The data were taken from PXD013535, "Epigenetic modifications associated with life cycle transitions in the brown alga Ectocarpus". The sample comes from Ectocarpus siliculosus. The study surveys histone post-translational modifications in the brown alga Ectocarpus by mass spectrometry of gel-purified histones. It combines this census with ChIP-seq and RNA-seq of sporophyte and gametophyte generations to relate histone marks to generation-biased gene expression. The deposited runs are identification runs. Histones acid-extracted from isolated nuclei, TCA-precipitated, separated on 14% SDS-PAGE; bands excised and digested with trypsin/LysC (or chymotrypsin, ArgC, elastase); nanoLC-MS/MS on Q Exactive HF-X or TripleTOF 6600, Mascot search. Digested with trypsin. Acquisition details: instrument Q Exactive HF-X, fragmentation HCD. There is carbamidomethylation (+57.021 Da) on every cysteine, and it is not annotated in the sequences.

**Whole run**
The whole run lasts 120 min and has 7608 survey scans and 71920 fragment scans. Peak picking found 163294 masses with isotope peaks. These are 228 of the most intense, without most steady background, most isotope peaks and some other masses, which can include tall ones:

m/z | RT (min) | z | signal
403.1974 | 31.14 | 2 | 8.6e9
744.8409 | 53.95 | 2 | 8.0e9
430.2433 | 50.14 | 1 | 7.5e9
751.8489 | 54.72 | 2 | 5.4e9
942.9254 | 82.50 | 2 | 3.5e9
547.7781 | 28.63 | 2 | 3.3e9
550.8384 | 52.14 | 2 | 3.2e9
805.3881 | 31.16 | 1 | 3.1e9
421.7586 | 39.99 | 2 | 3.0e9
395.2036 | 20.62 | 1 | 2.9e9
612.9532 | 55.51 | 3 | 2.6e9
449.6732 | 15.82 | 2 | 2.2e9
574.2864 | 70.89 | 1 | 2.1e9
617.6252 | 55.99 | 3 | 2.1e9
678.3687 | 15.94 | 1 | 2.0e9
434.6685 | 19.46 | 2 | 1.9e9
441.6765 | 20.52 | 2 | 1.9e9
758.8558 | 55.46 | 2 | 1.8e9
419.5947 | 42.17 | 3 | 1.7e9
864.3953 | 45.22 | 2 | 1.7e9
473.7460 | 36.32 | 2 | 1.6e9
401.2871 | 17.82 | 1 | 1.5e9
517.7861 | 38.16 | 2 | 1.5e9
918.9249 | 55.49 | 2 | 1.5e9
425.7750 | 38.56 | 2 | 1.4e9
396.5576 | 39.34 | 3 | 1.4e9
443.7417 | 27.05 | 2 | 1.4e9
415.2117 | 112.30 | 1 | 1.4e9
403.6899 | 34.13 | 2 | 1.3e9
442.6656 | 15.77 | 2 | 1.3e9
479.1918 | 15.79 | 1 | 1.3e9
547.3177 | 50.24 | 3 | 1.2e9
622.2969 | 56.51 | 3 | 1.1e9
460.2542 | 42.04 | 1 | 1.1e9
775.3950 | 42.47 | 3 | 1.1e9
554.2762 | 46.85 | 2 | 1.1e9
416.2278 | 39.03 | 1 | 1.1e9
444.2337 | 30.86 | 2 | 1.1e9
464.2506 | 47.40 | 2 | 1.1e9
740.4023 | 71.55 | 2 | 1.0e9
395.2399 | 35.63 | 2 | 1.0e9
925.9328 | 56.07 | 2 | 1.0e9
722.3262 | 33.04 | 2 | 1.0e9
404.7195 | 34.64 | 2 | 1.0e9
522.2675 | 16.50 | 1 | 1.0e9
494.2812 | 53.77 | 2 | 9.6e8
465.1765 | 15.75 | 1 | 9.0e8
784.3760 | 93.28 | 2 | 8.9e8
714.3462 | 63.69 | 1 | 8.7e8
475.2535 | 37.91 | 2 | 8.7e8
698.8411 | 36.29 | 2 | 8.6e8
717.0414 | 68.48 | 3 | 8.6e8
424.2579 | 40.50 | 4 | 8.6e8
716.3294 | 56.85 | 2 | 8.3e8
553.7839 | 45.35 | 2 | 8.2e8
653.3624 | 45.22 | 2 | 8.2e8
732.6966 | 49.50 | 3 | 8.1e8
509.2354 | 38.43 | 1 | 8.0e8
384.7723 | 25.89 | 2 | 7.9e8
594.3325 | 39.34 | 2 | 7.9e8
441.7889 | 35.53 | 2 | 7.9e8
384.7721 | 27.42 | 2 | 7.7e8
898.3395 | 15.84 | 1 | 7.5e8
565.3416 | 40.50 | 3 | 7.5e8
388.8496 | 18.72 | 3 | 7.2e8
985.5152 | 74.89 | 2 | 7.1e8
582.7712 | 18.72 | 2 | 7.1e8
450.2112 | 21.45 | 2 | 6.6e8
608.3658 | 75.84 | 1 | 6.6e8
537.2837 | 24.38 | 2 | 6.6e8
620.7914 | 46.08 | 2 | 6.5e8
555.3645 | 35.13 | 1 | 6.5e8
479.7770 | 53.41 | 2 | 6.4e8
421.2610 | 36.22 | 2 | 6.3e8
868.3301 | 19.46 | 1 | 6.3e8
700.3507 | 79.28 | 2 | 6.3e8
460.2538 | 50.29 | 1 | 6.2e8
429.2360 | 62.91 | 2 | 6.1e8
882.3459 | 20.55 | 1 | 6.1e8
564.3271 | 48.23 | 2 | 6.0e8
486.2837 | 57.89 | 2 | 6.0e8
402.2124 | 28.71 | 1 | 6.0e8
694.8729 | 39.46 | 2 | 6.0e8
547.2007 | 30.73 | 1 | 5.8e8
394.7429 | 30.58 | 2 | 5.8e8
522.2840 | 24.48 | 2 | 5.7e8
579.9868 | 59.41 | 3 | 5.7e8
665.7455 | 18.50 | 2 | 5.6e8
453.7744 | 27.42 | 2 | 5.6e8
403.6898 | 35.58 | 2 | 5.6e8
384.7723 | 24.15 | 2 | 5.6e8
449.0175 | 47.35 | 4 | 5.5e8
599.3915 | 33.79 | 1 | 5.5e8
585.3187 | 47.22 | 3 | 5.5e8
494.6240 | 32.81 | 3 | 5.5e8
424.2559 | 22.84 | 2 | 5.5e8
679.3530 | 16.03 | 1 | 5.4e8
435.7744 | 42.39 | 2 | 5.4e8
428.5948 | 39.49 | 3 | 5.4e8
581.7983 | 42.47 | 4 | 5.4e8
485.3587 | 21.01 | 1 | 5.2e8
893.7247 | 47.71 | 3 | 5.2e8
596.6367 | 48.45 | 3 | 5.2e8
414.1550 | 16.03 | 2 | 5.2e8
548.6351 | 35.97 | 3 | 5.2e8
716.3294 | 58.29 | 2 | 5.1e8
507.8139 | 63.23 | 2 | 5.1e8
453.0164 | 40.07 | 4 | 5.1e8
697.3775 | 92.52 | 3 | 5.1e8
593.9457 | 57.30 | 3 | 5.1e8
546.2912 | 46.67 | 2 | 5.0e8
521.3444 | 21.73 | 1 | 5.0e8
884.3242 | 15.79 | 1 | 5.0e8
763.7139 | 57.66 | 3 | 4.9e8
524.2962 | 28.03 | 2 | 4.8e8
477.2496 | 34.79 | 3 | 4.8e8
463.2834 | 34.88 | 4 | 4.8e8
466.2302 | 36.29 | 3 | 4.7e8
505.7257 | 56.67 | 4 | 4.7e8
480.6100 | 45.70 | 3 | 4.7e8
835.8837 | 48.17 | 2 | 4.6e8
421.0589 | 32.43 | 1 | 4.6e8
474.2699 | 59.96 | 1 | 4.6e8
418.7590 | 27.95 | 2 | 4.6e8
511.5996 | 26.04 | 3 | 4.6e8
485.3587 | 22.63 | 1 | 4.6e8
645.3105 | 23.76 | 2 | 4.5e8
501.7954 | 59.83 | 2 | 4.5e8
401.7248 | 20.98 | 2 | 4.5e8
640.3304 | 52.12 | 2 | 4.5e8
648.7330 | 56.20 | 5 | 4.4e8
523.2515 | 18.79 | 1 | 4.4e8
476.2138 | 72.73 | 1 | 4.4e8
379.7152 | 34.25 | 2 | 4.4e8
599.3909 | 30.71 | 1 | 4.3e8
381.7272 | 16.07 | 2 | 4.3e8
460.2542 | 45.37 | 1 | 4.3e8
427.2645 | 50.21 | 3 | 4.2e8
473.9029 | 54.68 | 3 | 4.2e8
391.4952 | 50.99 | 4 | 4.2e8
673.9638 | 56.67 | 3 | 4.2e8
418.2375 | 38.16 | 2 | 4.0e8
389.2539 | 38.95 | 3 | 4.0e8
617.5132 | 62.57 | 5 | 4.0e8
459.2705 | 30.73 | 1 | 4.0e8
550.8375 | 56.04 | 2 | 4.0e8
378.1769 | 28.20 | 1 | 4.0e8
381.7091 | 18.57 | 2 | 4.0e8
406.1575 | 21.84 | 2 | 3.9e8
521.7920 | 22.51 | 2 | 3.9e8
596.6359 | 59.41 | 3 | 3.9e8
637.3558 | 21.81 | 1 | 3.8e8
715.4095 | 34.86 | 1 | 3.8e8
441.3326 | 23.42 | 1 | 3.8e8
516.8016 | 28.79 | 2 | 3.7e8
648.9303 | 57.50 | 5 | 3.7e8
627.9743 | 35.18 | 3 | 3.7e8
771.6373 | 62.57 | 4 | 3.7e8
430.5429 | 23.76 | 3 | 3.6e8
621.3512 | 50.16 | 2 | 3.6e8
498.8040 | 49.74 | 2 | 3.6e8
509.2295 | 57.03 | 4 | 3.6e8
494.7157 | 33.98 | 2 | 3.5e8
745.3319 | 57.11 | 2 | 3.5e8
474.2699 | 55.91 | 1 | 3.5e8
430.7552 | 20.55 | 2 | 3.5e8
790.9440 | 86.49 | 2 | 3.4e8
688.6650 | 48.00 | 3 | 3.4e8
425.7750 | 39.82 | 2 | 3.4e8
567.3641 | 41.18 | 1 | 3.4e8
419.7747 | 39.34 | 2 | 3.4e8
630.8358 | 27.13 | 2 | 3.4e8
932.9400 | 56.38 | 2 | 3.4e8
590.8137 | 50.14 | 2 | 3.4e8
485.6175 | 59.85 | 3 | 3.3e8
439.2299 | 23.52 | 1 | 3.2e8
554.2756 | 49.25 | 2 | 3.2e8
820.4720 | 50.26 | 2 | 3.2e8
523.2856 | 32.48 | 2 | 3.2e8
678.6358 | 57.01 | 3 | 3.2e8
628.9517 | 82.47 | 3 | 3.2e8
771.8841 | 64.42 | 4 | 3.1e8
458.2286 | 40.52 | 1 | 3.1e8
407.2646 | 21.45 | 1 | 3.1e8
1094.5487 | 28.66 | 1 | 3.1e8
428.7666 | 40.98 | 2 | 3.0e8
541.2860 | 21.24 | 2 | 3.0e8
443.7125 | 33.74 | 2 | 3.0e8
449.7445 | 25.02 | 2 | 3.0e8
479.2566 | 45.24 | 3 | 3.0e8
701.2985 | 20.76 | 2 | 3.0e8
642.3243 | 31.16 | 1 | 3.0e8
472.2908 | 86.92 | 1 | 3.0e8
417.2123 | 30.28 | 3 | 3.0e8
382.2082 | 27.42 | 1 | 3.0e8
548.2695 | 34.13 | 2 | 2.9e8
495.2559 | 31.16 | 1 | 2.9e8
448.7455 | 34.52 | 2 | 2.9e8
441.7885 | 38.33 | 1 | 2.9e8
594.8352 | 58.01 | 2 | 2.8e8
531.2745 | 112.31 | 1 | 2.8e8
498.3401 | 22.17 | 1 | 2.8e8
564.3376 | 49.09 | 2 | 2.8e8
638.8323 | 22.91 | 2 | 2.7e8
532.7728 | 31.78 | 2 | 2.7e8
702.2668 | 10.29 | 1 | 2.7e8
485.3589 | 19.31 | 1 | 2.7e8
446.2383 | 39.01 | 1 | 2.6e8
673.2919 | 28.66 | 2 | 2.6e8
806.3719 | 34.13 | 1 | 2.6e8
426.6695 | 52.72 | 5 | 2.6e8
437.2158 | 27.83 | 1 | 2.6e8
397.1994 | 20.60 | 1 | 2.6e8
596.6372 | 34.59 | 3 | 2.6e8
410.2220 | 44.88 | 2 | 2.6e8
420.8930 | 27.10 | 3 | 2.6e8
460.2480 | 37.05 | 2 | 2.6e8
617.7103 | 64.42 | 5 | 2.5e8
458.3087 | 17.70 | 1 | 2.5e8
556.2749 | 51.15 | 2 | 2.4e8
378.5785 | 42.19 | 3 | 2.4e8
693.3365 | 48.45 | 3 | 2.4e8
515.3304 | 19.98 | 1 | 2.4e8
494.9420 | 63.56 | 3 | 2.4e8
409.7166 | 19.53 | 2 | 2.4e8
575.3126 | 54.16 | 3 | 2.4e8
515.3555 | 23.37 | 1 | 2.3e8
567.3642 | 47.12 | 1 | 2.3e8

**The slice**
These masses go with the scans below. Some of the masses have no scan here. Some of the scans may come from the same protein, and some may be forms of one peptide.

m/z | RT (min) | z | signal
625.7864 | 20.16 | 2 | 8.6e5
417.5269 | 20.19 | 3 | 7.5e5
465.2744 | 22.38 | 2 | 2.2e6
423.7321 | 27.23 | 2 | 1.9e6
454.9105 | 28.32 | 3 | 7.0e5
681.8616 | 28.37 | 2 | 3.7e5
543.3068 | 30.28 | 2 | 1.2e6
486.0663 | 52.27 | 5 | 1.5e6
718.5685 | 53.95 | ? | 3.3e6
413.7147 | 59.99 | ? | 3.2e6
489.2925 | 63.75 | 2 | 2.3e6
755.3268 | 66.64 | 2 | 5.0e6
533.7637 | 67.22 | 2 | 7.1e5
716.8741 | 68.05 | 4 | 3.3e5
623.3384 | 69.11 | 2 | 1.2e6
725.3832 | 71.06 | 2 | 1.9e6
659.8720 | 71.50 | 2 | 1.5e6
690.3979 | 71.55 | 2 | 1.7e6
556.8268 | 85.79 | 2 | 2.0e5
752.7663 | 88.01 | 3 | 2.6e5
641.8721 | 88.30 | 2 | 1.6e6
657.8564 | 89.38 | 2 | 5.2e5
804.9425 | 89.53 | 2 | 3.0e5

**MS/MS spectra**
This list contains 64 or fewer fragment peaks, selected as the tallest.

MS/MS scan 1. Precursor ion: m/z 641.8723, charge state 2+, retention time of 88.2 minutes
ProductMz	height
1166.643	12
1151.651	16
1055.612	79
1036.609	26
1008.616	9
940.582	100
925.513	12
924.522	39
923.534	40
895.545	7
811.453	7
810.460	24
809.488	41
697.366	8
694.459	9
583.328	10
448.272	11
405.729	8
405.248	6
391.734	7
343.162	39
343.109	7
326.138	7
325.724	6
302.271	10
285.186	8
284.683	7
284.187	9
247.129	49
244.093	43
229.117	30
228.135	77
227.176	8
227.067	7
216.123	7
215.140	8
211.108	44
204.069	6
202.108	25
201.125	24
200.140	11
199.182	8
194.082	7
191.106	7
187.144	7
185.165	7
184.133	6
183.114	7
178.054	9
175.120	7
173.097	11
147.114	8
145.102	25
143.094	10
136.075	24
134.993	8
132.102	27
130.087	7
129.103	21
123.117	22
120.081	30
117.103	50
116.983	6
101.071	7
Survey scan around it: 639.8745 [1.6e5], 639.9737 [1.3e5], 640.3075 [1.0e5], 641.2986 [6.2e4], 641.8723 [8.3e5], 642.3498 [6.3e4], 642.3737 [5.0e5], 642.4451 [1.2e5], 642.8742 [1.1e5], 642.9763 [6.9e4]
Marked peaks:
132.102  y1 +L
247.129  y2 +D
940.582  y8
1055.612  y9 +D
228.135  b2 +VQ
343.162  b3 +D
697.366  b6 +PTR
810.460  b7 +L
405.729  b7^2+
923.534  b8 +L
1036.609  b9 +L
1151.651  b10 +D
229.117  y2-H2O
1166.643  y10-NH3
583.328  y10-H2O^2+
211.108  b2-NH3
326.138  b3-NH3
200.140  a2
895.545  a8
1008.616  a9
199.182  int(LL-CO)
227.176  int(LL)
244.093  int(QD)
694.459  int(PTRLLL)
101.071  Imm-Q
Putative peptide: VQDPTRLLLDL 99%

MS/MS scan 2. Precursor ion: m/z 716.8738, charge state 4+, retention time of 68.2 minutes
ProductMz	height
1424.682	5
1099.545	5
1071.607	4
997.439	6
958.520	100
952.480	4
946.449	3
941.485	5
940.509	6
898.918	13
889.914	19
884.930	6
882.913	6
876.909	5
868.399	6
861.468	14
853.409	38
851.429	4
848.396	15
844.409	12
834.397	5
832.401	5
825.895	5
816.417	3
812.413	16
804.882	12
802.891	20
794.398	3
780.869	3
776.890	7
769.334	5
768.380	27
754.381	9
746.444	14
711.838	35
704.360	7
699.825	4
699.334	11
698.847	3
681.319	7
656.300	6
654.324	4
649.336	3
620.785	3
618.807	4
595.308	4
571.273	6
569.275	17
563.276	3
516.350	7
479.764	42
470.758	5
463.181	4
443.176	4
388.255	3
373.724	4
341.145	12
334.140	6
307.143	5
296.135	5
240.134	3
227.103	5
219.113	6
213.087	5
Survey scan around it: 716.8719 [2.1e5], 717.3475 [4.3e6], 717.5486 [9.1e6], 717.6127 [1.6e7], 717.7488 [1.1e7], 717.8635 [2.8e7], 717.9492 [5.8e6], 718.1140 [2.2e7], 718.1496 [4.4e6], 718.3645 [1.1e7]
Marked peaks: none
Putative peptide: unidentified

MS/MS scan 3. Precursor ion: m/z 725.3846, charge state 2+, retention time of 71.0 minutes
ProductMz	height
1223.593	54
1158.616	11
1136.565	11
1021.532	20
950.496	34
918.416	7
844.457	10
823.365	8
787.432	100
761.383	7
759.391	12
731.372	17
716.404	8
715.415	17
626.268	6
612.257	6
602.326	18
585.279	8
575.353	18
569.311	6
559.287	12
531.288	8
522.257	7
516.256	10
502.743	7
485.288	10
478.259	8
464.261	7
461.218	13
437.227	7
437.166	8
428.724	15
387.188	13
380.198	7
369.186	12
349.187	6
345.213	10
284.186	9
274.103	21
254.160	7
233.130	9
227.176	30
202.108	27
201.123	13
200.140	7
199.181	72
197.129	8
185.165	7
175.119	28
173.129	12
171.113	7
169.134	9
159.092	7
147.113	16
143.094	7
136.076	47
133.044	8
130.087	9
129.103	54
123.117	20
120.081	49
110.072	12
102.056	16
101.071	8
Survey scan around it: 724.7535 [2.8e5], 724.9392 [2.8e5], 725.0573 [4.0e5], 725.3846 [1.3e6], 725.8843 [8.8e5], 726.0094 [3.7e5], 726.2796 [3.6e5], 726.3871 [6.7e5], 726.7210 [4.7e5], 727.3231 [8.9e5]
Marked peaks:
175.119  y1 +R
349.187  y3 +SS
575.353  y5 +IL
787.432  y7 +PD
950.496  y8 +Y
1021.532  y9 +A
1136.565  y10 +D
1223.593  y11 +S
227.176  b2 +LL
199.181  a2
274.103  int(SDA)
387.188  int(LSDA)
437.166  int(SDAY)
136.076  Imm-Y
Putative peptide: LLSDAYPDILSSR 99%

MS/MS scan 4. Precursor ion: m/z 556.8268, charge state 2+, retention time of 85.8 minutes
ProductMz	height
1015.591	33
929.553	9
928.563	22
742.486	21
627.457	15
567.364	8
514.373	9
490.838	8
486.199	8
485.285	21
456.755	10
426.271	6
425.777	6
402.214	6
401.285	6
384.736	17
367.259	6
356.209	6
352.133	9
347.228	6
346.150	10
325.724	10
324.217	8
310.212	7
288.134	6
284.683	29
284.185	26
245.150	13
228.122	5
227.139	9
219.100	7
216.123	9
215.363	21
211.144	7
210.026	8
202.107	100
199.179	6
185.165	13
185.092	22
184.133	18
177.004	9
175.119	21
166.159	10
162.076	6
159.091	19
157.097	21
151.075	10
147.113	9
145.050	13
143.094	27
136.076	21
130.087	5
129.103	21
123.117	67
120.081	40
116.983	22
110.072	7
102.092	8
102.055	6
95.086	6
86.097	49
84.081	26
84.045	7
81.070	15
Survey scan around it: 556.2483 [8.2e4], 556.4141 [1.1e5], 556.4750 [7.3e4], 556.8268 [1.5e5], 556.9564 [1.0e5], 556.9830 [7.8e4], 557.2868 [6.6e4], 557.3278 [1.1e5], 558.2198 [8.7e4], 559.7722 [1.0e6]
Marked peaks:
175.119  y1 +R
401.285  y3 +LL
514.373  y4 +L
627.457  y5 +I
742.486  y6 +D
928.563  y7 +W
1015.591  y8 +S
185.092  b2 +PS
486.199  b4 +WD
157.097  a2
86.097  Imm-L/I
159.091  Imm-W
Putative peptide: PSWDILLLR 99%

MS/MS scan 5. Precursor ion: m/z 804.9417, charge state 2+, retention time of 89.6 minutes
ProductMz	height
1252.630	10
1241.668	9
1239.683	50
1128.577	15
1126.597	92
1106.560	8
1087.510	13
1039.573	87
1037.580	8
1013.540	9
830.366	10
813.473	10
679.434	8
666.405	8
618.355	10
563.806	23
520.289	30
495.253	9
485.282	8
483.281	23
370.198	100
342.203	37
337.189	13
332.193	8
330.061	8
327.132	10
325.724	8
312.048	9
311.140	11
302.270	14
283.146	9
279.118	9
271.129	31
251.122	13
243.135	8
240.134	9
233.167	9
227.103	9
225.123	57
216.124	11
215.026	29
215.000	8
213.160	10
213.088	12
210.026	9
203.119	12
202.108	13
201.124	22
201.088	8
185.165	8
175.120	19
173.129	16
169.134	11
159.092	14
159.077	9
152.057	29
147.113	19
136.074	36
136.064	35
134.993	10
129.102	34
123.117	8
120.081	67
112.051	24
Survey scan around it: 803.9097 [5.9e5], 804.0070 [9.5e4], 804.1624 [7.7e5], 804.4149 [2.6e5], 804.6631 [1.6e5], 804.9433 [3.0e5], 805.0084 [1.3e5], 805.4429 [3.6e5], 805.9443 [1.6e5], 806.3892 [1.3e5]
Marked peaks: none
Putative peptide: unknown

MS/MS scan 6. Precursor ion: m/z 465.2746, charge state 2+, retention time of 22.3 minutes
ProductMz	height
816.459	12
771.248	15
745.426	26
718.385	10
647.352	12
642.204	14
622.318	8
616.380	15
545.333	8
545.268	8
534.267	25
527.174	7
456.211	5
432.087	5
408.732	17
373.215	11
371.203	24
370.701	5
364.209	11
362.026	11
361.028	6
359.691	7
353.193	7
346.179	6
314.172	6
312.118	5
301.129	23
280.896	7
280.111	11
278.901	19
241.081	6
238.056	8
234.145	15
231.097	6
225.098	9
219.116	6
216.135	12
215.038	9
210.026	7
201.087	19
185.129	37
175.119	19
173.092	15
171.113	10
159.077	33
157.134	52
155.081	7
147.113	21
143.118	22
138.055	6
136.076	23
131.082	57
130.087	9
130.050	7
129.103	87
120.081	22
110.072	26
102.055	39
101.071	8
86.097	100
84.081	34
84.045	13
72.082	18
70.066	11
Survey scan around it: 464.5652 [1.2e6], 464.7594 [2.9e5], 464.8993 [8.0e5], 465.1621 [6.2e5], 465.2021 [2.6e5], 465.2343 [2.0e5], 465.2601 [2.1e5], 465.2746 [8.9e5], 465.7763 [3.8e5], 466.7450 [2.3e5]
Marked peaks:
147.113  y1 +K
616.380  y5
745.426  y6 +E
373.215  y6^2+
816.459  y7 +A
408.732  y7^2+
185.129  b2 +LA
314.172  b3 +E
129.103  y1-H2O
130.087  y1-NH3
364.209  y6-H2O^2+
157.134  a2
84.045  Imm-E-H2O
84.081  Imm-K-NH3
86.097  Imm-L/I
102.055  Imm-E
Putative peptide: LAEAIREK 75%; else something unlisted 25%

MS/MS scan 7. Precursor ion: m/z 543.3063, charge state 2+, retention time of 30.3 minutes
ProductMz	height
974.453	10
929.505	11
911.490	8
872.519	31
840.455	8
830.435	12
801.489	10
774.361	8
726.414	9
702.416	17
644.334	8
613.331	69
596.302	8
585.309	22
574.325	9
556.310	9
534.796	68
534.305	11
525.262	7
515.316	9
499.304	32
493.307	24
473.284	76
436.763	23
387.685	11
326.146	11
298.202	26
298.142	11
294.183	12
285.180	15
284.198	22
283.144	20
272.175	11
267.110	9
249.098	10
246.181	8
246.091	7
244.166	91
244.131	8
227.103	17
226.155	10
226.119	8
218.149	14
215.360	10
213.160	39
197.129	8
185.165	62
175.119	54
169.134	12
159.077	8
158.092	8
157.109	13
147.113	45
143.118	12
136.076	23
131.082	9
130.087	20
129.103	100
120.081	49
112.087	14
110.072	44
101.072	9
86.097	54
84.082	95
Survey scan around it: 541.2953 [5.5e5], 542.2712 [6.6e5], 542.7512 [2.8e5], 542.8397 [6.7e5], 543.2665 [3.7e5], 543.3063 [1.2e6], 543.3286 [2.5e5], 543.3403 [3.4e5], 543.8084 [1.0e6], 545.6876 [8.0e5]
Marked peaks:
175.119  y1 +R
473.284  y4 +LGQ
830.435  y7 +LED
929.505  y8 +V
613.331  b5
726.414  b6 +L
911.490  b8 +GQ
157.109  y1-H2O
158.092  y1-NH3
596.302  b5-NH3
534.305  p-H2O^2+
534.796  p-NH3^2+
86.097  Imm-L/I
101.072  Imm-Q
112.087  Imm-R-NH3
Putative peptide: RVLEDLGQR 99%
Likely co-fragmented peptide: VLAVKQDLAK, 2+, precursor 542.84. Ions: y1 147.113, b2 213.160, y2 218.149, b3 284.198, y6 702.416, y7 801.489, y8 872.519

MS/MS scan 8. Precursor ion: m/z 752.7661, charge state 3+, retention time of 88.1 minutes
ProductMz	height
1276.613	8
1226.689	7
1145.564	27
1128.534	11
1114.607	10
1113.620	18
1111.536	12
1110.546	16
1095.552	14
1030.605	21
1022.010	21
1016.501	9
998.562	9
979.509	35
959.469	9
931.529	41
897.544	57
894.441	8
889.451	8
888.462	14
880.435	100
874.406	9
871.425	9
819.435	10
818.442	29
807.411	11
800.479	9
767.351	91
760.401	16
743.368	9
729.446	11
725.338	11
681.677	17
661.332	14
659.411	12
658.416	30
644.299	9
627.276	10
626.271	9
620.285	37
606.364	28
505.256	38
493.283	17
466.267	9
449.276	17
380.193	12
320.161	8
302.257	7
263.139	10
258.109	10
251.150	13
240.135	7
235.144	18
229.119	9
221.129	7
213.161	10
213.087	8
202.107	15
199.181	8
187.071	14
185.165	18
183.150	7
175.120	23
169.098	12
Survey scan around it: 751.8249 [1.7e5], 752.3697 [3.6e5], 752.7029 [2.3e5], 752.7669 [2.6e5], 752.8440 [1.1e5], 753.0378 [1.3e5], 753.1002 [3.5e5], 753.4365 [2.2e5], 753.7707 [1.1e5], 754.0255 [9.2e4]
Marked peaks:
658.416  y6
729.446  y7 +A
897.544  y9 +PA
449.276  y9^2+
1113.620  y11 +DT
1226.689  y12 +L
251.150  b2 +LH
380.193  b3 +E
493.283  b4 +I
606.364  b5 +L
818.442  b7 +PD
931.529  b8 +L
466.267  b8^2+
1030.605  b9 +V
240.135  int(PAA)
Putative peptide: LHEILPDLVLDTPAAPSLLTK 99%
Likely co-fragmented peptide: VYGLNNVQAGEMVIFDCGLR, 3+, precursor 752.37. Ions: y1 175.120, b2 263.139, b3 320.161, y4 505.256, y5 620.285, b6 661.332, b7 760.401, y6 767.351, y7 880.435, b8 888.462, y8 979.509, y9 1110.546, b11 1145.564

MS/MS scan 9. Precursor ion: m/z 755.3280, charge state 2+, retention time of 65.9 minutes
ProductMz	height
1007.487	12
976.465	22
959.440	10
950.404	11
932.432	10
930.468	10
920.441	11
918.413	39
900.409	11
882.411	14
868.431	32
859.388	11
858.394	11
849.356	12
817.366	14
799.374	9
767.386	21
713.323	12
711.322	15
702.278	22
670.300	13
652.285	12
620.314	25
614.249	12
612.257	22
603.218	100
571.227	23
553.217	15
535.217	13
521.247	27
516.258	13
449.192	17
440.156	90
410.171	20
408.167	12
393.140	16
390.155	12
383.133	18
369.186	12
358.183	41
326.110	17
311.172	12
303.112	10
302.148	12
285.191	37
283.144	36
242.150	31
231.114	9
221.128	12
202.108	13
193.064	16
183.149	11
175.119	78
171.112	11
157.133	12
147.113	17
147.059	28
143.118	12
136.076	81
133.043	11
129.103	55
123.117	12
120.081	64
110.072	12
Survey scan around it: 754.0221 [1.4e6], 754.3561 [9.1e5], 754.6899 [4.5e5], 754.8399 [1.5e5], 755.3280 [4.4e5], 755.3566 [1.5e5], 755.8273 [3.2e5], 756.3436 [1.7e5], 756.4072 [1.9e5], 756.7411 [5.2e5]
Marked peaks: none
Putative peptide: unidentified

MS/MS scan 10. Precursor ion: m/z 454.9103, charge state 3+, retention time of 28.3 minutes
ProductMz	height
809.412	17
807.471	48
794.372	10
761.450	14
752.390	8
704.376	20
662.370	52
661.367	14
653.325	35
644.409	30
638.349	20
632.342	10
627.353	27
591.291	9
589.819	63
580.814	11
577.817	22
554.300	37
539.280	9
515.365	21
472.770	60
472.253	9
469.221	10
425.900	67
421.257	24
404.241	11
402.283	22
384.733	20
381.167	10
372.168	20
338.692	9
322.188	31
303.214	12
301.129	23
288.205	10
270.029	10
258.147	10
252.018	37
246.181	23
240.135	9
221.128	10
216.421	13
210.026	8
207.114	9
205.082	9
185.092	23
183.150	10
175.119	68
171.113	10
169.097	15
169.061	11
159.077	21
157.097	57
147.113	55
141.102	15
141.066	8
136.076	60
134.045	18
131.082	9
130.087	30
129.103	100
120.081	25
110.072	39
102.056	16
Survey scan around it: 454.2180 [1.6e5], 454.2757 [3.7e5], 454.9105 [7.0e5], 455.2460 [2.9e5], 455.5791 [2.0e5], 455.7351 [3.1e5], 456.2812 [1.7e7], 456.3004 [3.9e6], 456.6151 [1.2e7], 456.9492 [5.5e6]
Marked peaks:
175.119  y1 +R
303.214  y2 +K
402.283  y3 +V
515.365  y4 +I
644.409  y5 +E
807.471  y6 +Y
404.241  y6^2+
472.770  y7^2+ +H
554.300  y8^2+ +Y
589.819  y9^2+ +A
638.349  y10^2+ +P
425.900  y10^3+
185.092  b2 +SP
580.814  y9-H2O^2+
157.097  a2
372.168  int(AYH)
469.221  int(PAYH)
102.056  Imm-E
110.072  Imm-H
136.076  Imm-Y
Putative peptide: SPAYHYEIVKR 99%

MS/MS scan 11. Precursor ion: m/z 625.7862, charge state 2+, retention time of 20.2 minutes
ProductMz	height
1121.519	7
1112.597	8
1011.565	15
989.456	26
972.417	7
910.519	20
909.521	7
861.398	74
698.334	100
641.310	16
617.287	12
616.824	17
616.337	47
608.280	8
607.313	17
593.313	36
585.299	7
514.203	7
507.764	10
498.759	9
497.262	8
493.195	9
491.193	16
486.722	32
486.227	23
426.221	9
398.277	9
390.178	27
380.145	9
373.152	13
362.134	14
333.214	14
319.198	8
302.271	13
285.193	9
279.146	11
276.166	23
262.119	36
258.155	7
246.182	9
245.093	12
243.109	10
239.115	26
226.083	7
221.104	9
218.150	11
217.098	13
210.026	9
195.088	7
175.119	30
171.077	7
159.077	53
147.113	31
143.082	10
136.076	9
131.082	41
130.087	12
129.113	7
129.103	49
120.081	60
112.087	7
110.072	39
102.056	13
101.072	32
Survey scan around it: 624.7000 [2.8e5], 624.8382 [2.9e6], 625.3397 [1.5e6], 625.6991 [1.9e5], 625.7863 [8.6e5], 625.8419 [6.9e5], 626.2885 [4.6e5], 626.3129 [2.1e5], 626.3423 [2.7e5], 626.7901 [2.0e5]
Marked peaks:
175.119  y1 +R
426.221  y3 +NH
497.262  y4 +A
641.310  y6 +GS
698.334  y7 +G
861.398  y8 +Y
989.456  y9 +Q
262.119  b2 +FN
390.178  b3 +Q
486.227  y9-H2O^2+
486.722  y9-NH3^2+
245.093  b2-NH3
373.152  b3-NH3
131.082  int(SA-CO)
159.077  int(SA)
243.109  int(NQ)
101.072  Imm-Q
110.072  Imm-H
112.087  Imm-R-NH3
120.081  Imm-F
129.113  Imm-R
136.076  Imm-Y
Putative peptide: FNQYGGSANHR 99%

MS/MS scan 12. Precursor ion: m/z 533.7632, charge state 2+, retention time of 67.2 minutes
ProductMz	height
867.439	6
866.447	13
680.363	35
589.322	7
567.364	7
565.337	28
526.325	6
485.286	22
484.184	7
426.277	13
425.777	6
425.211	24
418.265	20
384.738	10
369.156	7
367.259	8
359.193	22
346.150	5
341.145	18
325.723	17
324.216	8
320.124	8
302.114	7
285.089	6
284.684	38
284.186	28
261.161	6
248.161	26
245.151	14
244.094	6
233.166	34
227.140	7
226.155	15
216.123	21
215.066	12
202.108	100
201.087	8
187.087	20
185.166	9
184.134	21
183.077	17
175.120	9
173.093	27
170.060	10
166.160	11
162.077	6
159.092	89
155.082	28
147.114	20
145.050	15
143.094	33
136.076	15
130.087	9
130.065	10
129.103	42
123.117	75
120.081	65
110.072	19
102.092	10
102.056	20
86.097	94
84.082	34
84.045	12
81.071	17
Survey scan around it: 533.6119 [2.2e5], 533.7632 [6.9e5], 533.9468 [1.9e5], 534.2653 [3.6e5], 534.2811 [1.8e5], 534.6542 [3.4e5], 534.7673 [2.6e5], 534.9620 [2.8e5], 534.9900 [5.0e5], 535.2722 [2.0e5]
Marked peaks:
147.114  y1 +K
248.161  y2 +T
418.265  y4 +GL
565.337  y5 +F
680.363  y6 +D
866.447  y7 +W
201.087  b2 +EA
129.103  y1-H2O
130.087  y1-NH3
425.211  y7-NH3^2+
183.077  b2-H2O
369.156  b3-H2O
484.184  b4-H2O
102.056  a1
173.093  a2
320.124  int(DFG)
84.045  Imm-E-H2O
84.082  Imm-K-NH3
86.097  Imm-L/I
120.081  Imm-F
159.092  Imm-W
Putative peptide: EAWDFGLTK 99%

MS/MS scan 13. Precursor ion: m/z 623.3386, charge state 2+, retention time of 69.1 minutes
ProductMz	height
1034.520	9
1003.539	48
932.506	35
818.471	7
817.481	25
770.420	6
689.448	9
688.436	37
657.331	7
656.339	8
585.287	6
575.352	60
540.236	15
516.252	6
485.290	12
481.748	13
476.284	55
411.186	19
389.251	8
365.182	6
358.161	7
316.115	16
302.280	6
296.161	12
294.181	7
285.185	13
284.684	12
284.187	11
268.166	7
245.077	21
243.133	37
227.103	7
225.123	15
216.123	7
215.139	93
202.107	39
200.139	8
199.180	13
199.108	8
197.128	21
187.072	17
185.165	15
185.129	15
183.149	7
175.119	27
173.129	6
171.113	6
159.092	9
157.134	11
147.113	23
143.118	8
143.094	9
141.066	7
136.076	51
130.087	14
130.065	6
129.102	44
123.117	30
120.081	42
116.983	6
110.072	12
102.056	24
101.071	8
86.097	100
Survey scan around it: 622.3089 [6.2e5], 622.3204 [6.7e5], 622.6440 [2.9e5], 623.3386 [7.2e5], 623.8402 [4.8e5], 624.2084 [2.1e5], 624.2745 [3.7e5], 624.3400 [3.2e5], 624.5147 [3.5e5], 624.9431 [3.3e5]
Marked peaks:
175.119  y1 +R
389.251  y3 +TI
476.284  y4 +S
575.352  y5 +V
688.436  y6 +L
817.481  y7 +E
932.506  y8 +D
1003.539  y9 +A
243.133  b2 +EL
225.123  b2-H2O
296.161  b3-H2O
411.186  b4-H2O
540.236  b5-H2O
102.056  a1
215.139  a2
157.134  int(LA-CO)
185.129  int(LA)
187.072  int(AD)
245.077  int(DE)
316.115  int(ADE)
358.161  int(DEL)
86.097  Imm-L/I
Putative peptide: ELADELVSTIR 99%

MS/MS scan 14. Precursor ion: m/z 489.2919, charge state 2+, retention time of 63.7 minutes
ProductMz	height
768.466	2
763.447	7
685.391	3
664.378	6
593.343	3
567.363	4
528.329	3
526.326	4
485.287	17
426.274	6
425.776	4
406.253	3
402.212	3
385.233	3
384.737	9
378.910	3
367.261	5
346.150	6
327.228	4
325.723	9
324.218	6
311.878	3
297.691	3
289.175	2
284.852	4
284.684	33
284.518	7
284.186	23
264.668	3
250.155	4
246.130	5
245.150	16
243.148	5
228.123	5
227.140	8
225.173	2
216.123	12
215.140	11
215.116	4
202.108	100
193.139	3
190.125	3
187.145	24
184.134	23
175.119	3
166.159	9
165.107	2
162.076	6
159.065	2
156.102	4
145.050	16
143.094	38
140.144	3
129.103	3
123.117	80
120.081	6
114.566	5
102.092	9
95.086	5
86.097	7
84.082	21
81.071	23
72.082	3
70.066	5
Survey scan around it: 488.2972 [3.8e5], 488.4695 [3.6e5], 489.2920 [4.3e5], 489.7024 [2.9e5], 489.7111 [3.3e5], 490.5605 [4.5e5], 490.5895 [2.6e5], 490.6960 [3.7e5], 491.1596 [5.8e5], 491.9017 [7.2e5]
Marked peaks:
175.119  y1 +R
593.343  y5
664.378  y6 +A
763.447  y7 +V
215.140  b2 +TL
187.145  a2
72.082  Imm-V
86.097  Imm-L/I
120.081  Imm-F
Putative peptide: TLVASFLAR 90%

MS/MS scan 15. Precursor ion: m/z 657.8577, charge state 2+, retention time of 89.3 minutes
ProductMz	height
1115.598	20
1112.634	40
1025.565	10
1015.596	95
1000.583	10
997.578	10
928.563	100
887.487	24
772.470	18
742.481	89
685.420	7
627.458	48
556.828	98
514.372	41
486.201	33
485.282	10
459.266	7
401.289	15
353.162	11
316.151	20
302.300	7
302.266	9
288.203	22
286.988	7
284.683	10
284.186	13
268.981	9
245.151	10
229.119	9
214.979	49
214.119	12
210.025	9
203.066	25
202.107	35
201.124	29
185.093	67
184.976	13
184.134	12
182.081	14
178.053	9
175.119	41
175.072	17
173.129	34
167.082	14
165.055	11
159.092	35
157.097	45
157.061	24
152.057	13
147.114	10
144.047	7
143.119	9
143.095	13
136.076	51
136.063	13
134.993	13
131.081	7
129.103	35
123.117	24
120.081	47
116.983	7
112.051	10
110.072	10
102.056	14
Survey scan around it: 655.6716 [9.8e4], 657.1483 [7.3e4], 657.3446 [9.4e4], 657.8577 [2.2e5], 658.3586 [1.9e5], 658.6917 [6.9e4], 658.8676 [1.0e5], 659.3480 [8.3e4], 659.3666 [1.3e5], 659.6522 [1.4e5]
Against scan 4, this peptide measures about 202.06 Da heavier. Shared peaks include scan 4's y1, y3, y4, y5, y6, y7 and y8.
Marked peaks:
175.119  y1 +R
288.203  y2 +L
401.289  y3 +L
514.372  y4 +L
627.458  y5 +I
742.481  y6 +D
928.563  y7 +W
1015.596  y8 +S
556.828  y9^2+ +P
203.066  b2 +SD
997.578  y8-H2O
175.072  a2
157.097  int(PS-CO)
167.082  int(PS-H2O)
185.093  int(PS)
201.124  int(DI-CO)
229.119  int(DI)
486.201  int(DPSW)
159.092  Imm-W
Putative peptide: SDPSWDILLLR 99%

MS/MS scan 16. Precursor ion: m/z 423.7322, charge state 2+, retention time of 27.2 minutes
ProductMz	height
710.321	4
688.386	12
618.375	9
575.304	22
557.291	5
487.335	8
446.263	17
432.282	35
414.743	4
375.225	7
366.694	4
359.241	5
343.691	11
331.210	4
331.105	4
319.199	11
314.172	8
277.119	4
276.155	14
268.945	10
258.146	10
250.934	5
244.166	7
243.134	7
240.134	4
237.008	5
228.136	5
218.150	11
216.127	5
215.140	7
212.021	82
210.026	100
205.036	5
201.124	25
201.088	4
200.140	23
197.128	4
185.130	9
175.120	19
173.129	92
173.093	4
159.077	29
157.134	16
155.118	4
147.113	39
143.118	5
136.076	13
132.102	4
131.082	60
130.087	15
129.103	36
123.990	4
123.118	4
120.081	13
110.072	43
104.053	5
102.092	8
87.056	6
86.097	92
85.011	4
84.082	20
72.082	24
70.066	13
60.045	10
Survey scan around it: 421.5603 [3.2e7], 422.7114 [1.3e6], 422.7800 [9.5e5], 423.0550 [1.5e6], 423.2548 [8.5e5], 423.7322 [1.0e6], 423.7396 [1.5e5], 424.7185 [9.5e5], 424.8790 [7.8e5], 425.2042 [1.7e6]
Marked peaks:
147.113  y1 +K
375.225  y3 +EV
446.263  y4 +A
575.304  y5 +E
688.386  y6 +L
159.077  b2 +SA
129.103  y1-H2O
130.087  y1-NH3
557.291  y5-H2O
60.045  a1
131.082  a2
244.166  a3
314.172  int(ALE)
72.082  Imm-V
84.082  Imm-K-NH3
86.097  Imm-L/I
Putative peptide: SALEAEVK 85%; else SALEAVEK 10%

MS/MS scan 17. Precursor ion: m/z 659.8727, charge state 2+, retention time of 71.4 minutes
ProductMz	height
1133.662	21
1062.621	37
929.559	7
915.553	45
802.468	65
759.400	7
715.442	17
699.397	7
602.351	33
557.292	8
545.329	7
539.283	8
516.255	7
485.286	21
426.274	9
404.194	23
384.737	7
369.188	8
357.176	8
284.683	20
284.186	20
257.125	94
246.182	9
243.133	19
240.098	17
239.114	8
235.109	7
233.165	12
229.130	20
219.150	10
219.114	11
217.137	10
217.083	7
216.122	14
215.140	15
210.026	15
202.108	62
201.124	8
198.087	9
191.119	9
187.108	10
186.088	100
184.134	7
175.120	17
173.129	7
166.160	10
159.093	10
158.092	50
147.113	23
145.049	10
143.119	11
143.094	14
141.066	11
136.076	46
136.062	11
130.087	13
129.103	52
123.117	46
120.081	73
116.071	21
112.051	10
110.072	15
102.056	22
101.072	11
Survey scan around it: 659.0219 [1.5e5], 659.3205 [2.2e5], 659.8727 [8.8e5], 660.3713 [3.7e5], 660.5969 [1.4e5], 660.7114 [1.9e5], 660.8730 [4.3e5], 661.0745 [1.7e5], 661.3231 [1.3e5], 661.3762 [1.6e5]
Marked peaks:
147.113  y1 +K
246.182  y2 +V
545.329  y5 +GEI
602.351  y6 +G
715.442  y7 +L
802.468  y8 +S
915.553  y9 +L
1062.621  y10 +F
1133.662  y11 +A
186.088  b2 +NA
257.125  b3 +A
404.194  b4 +F
129.103  y1-H2O
130.087  y1-NH3
239.114  b3-H2O
240.098  b3-NH3
158.092  a2
229.130  a3
173.129  int(LS-CO)
191.119  int(AF-CO)
201.124  int(LS)
215.140  int(EI-CO)
219.114  int(AF)
243.133  int(EI)
357.176  int(LGGE)
102.056  Imm-E
120.081  Imm-F
Putative peptide: NAAFLSLGGEIVK 99%

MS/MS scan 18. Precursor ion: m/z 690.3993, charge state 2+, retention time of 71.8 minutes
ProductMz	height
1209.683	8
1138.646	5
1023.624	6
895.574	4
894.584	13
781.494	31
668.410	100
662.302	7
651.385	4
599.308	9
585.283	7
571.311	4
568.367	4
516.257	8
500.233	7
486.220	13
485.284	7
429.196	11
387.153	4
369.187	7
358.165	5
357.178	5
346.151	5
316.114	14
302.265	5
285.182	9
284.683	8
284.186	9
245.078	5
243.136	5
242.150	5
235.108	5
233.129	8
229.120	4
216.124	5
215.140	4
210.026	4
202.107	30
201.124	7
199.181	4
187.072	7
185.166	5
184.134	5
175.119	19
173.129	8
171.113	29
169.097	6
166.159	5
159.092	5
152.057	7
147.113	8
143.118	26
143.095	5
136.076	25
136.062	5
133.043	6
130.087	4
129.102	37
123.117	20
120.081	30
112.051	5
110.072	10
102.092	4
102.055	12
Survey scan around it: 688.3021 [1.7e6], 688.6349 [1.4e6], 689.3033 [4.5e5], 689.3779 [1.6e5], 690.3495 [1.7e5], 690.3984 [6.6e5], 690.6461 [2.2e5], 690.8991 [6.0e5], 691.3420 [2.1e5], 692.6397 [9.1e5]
Marked peaks:
175.119  y1 +R
668.410  y6
781.494  y7 +I
894.584  y8 +I
1023.624  y9 +E
1138.646  y10 +D
1209.683  y11 +A
171.113  b2 +AV
242.150  b3 +A
357.178  b4 +D
486.220  b5 +E
599.308  b6 +I
651.385  y6-NH3
143.118  a2
571.311  a6
316.114  int(ADE)
429.196  int(ADEI)
102.055  Imm-E
Putative peptide: AVADEIIPPSVLR 99%

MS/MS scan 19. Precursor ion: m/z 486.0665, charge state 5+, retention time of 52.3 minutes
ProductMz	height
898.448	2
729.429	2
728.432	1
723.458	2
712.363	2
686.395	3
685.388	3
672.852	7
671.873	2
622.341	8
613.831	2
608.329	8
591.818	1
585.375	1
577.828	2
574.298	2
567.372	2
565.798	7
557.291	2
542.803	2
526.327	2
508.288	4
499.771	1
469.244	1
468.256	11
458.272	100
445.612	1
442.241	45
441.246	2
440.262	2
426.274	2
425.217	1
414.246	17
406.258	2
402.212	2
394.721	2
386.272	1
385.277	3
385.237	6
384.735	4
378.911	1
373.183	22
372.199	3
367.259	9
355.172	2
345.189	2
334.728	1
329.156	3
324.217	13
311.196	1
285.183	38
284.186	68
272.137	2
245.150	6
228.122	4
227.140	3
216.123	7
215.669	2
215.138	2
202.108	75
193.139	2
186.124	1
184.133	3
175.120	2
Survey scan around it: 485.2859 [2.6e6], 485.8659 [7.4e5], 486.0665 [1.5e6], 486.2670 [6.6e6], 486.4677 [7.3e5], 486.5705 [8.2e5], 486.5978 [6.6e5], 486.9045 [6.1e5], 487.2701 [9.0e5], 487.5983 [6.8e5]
Marked peaks: none
Putative peptide: none found

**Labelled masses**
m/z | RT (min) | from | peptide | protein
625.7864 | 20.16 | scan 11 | FNQYGGSANHR | PH domain-containing protein (D8LHB5)
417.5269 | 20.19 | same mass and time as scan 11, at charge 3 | FNQYGGSANHR | PH domain-containing protein (D8LHB5)
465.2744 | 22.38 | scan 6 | LAEAIREK (uncertain) | PH domain-containing protein (D8LHB5), if the peptide is right
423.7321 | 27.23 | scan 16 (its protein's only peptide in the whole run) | SALEAEVK | SMC2 (STRUCTURAL MAINTENANCE OF CHROMOSOMES 2) (D7FGT8) (rests on one peptide)
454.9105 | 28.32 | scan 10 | SPAYHYEIVKR | MI domain-containing protein (D7G128)
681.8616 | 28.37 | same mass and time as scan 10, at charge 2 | SPAYHYEIVKR | MI domain-containing protein (D7G128)
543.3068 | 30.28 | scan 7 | RVLEDLGQR | PH domain-containing protein (D8LHB5)
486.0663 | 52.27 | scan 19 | no label | -
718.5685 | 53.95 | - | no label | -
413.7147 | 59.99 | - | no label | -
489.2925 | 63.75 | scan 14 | TLVASFLAR | MI domain-containing protein (D7G128)
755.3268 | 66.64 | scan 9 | no label | -
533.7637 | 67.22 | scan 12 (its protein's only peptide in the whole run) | EAWDFGLTK | Mitofilin (D7FKC6) (rests on one peptide)
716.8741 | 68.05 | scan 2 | no label | -
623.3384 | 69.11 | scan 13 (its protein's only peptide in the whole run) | ELADELVSTIR | IMP (rests on one peptide)
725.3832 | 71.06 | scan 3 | LLSDAYPDILSSR | MI domain-containing protein (D7G128)
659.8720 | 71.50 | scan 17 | NAAFLSLGGEIVK | MI domain-containing protein (D7G128)
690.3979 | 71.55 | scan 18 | AVADEIIPPSVLR | MI domain-containing protein (D7G128)
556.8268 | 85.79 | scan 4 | PSWDILLLR | UDP-glucose
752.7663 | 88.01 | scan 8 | LHEILPDLVLDTPAAPSLLTK | MI domain-containing protein (D7G128)
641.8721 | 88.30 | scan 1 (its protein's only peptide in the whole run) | VQDPTRLLLDL | Dihydrolipoamide acetyltransferase component of pyruvate dehydrogenase complex (D7G687) (rests on one peptide)
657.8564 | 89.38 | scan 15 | SDPSWDILLLR | UDP-glucose
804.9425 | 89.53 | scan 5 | no label | -

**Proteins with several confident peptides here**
- Scans 3, 8, 10, 14, 17 and 18: 6 peptides of MI domain-containing protein (Esi_0431_0004, D7G128). These scans cover residues 140-150, 169-181, 206-240 and 350-370 of its 404 residues.
- Scans 4 and 15: 2 peptides of UDP-glucose 4-epimerase (UDP-glucose, D7FL43). These scans cover residues 204-214 of its 378 residues.
- Scans 7 and 11: 2 peptides of PH domain-containing protein (Esi_0019_0156, D8LHB5). These scans cover residues 474-482 and 497-507 of its 581 residues. Scan 6 may belong here too.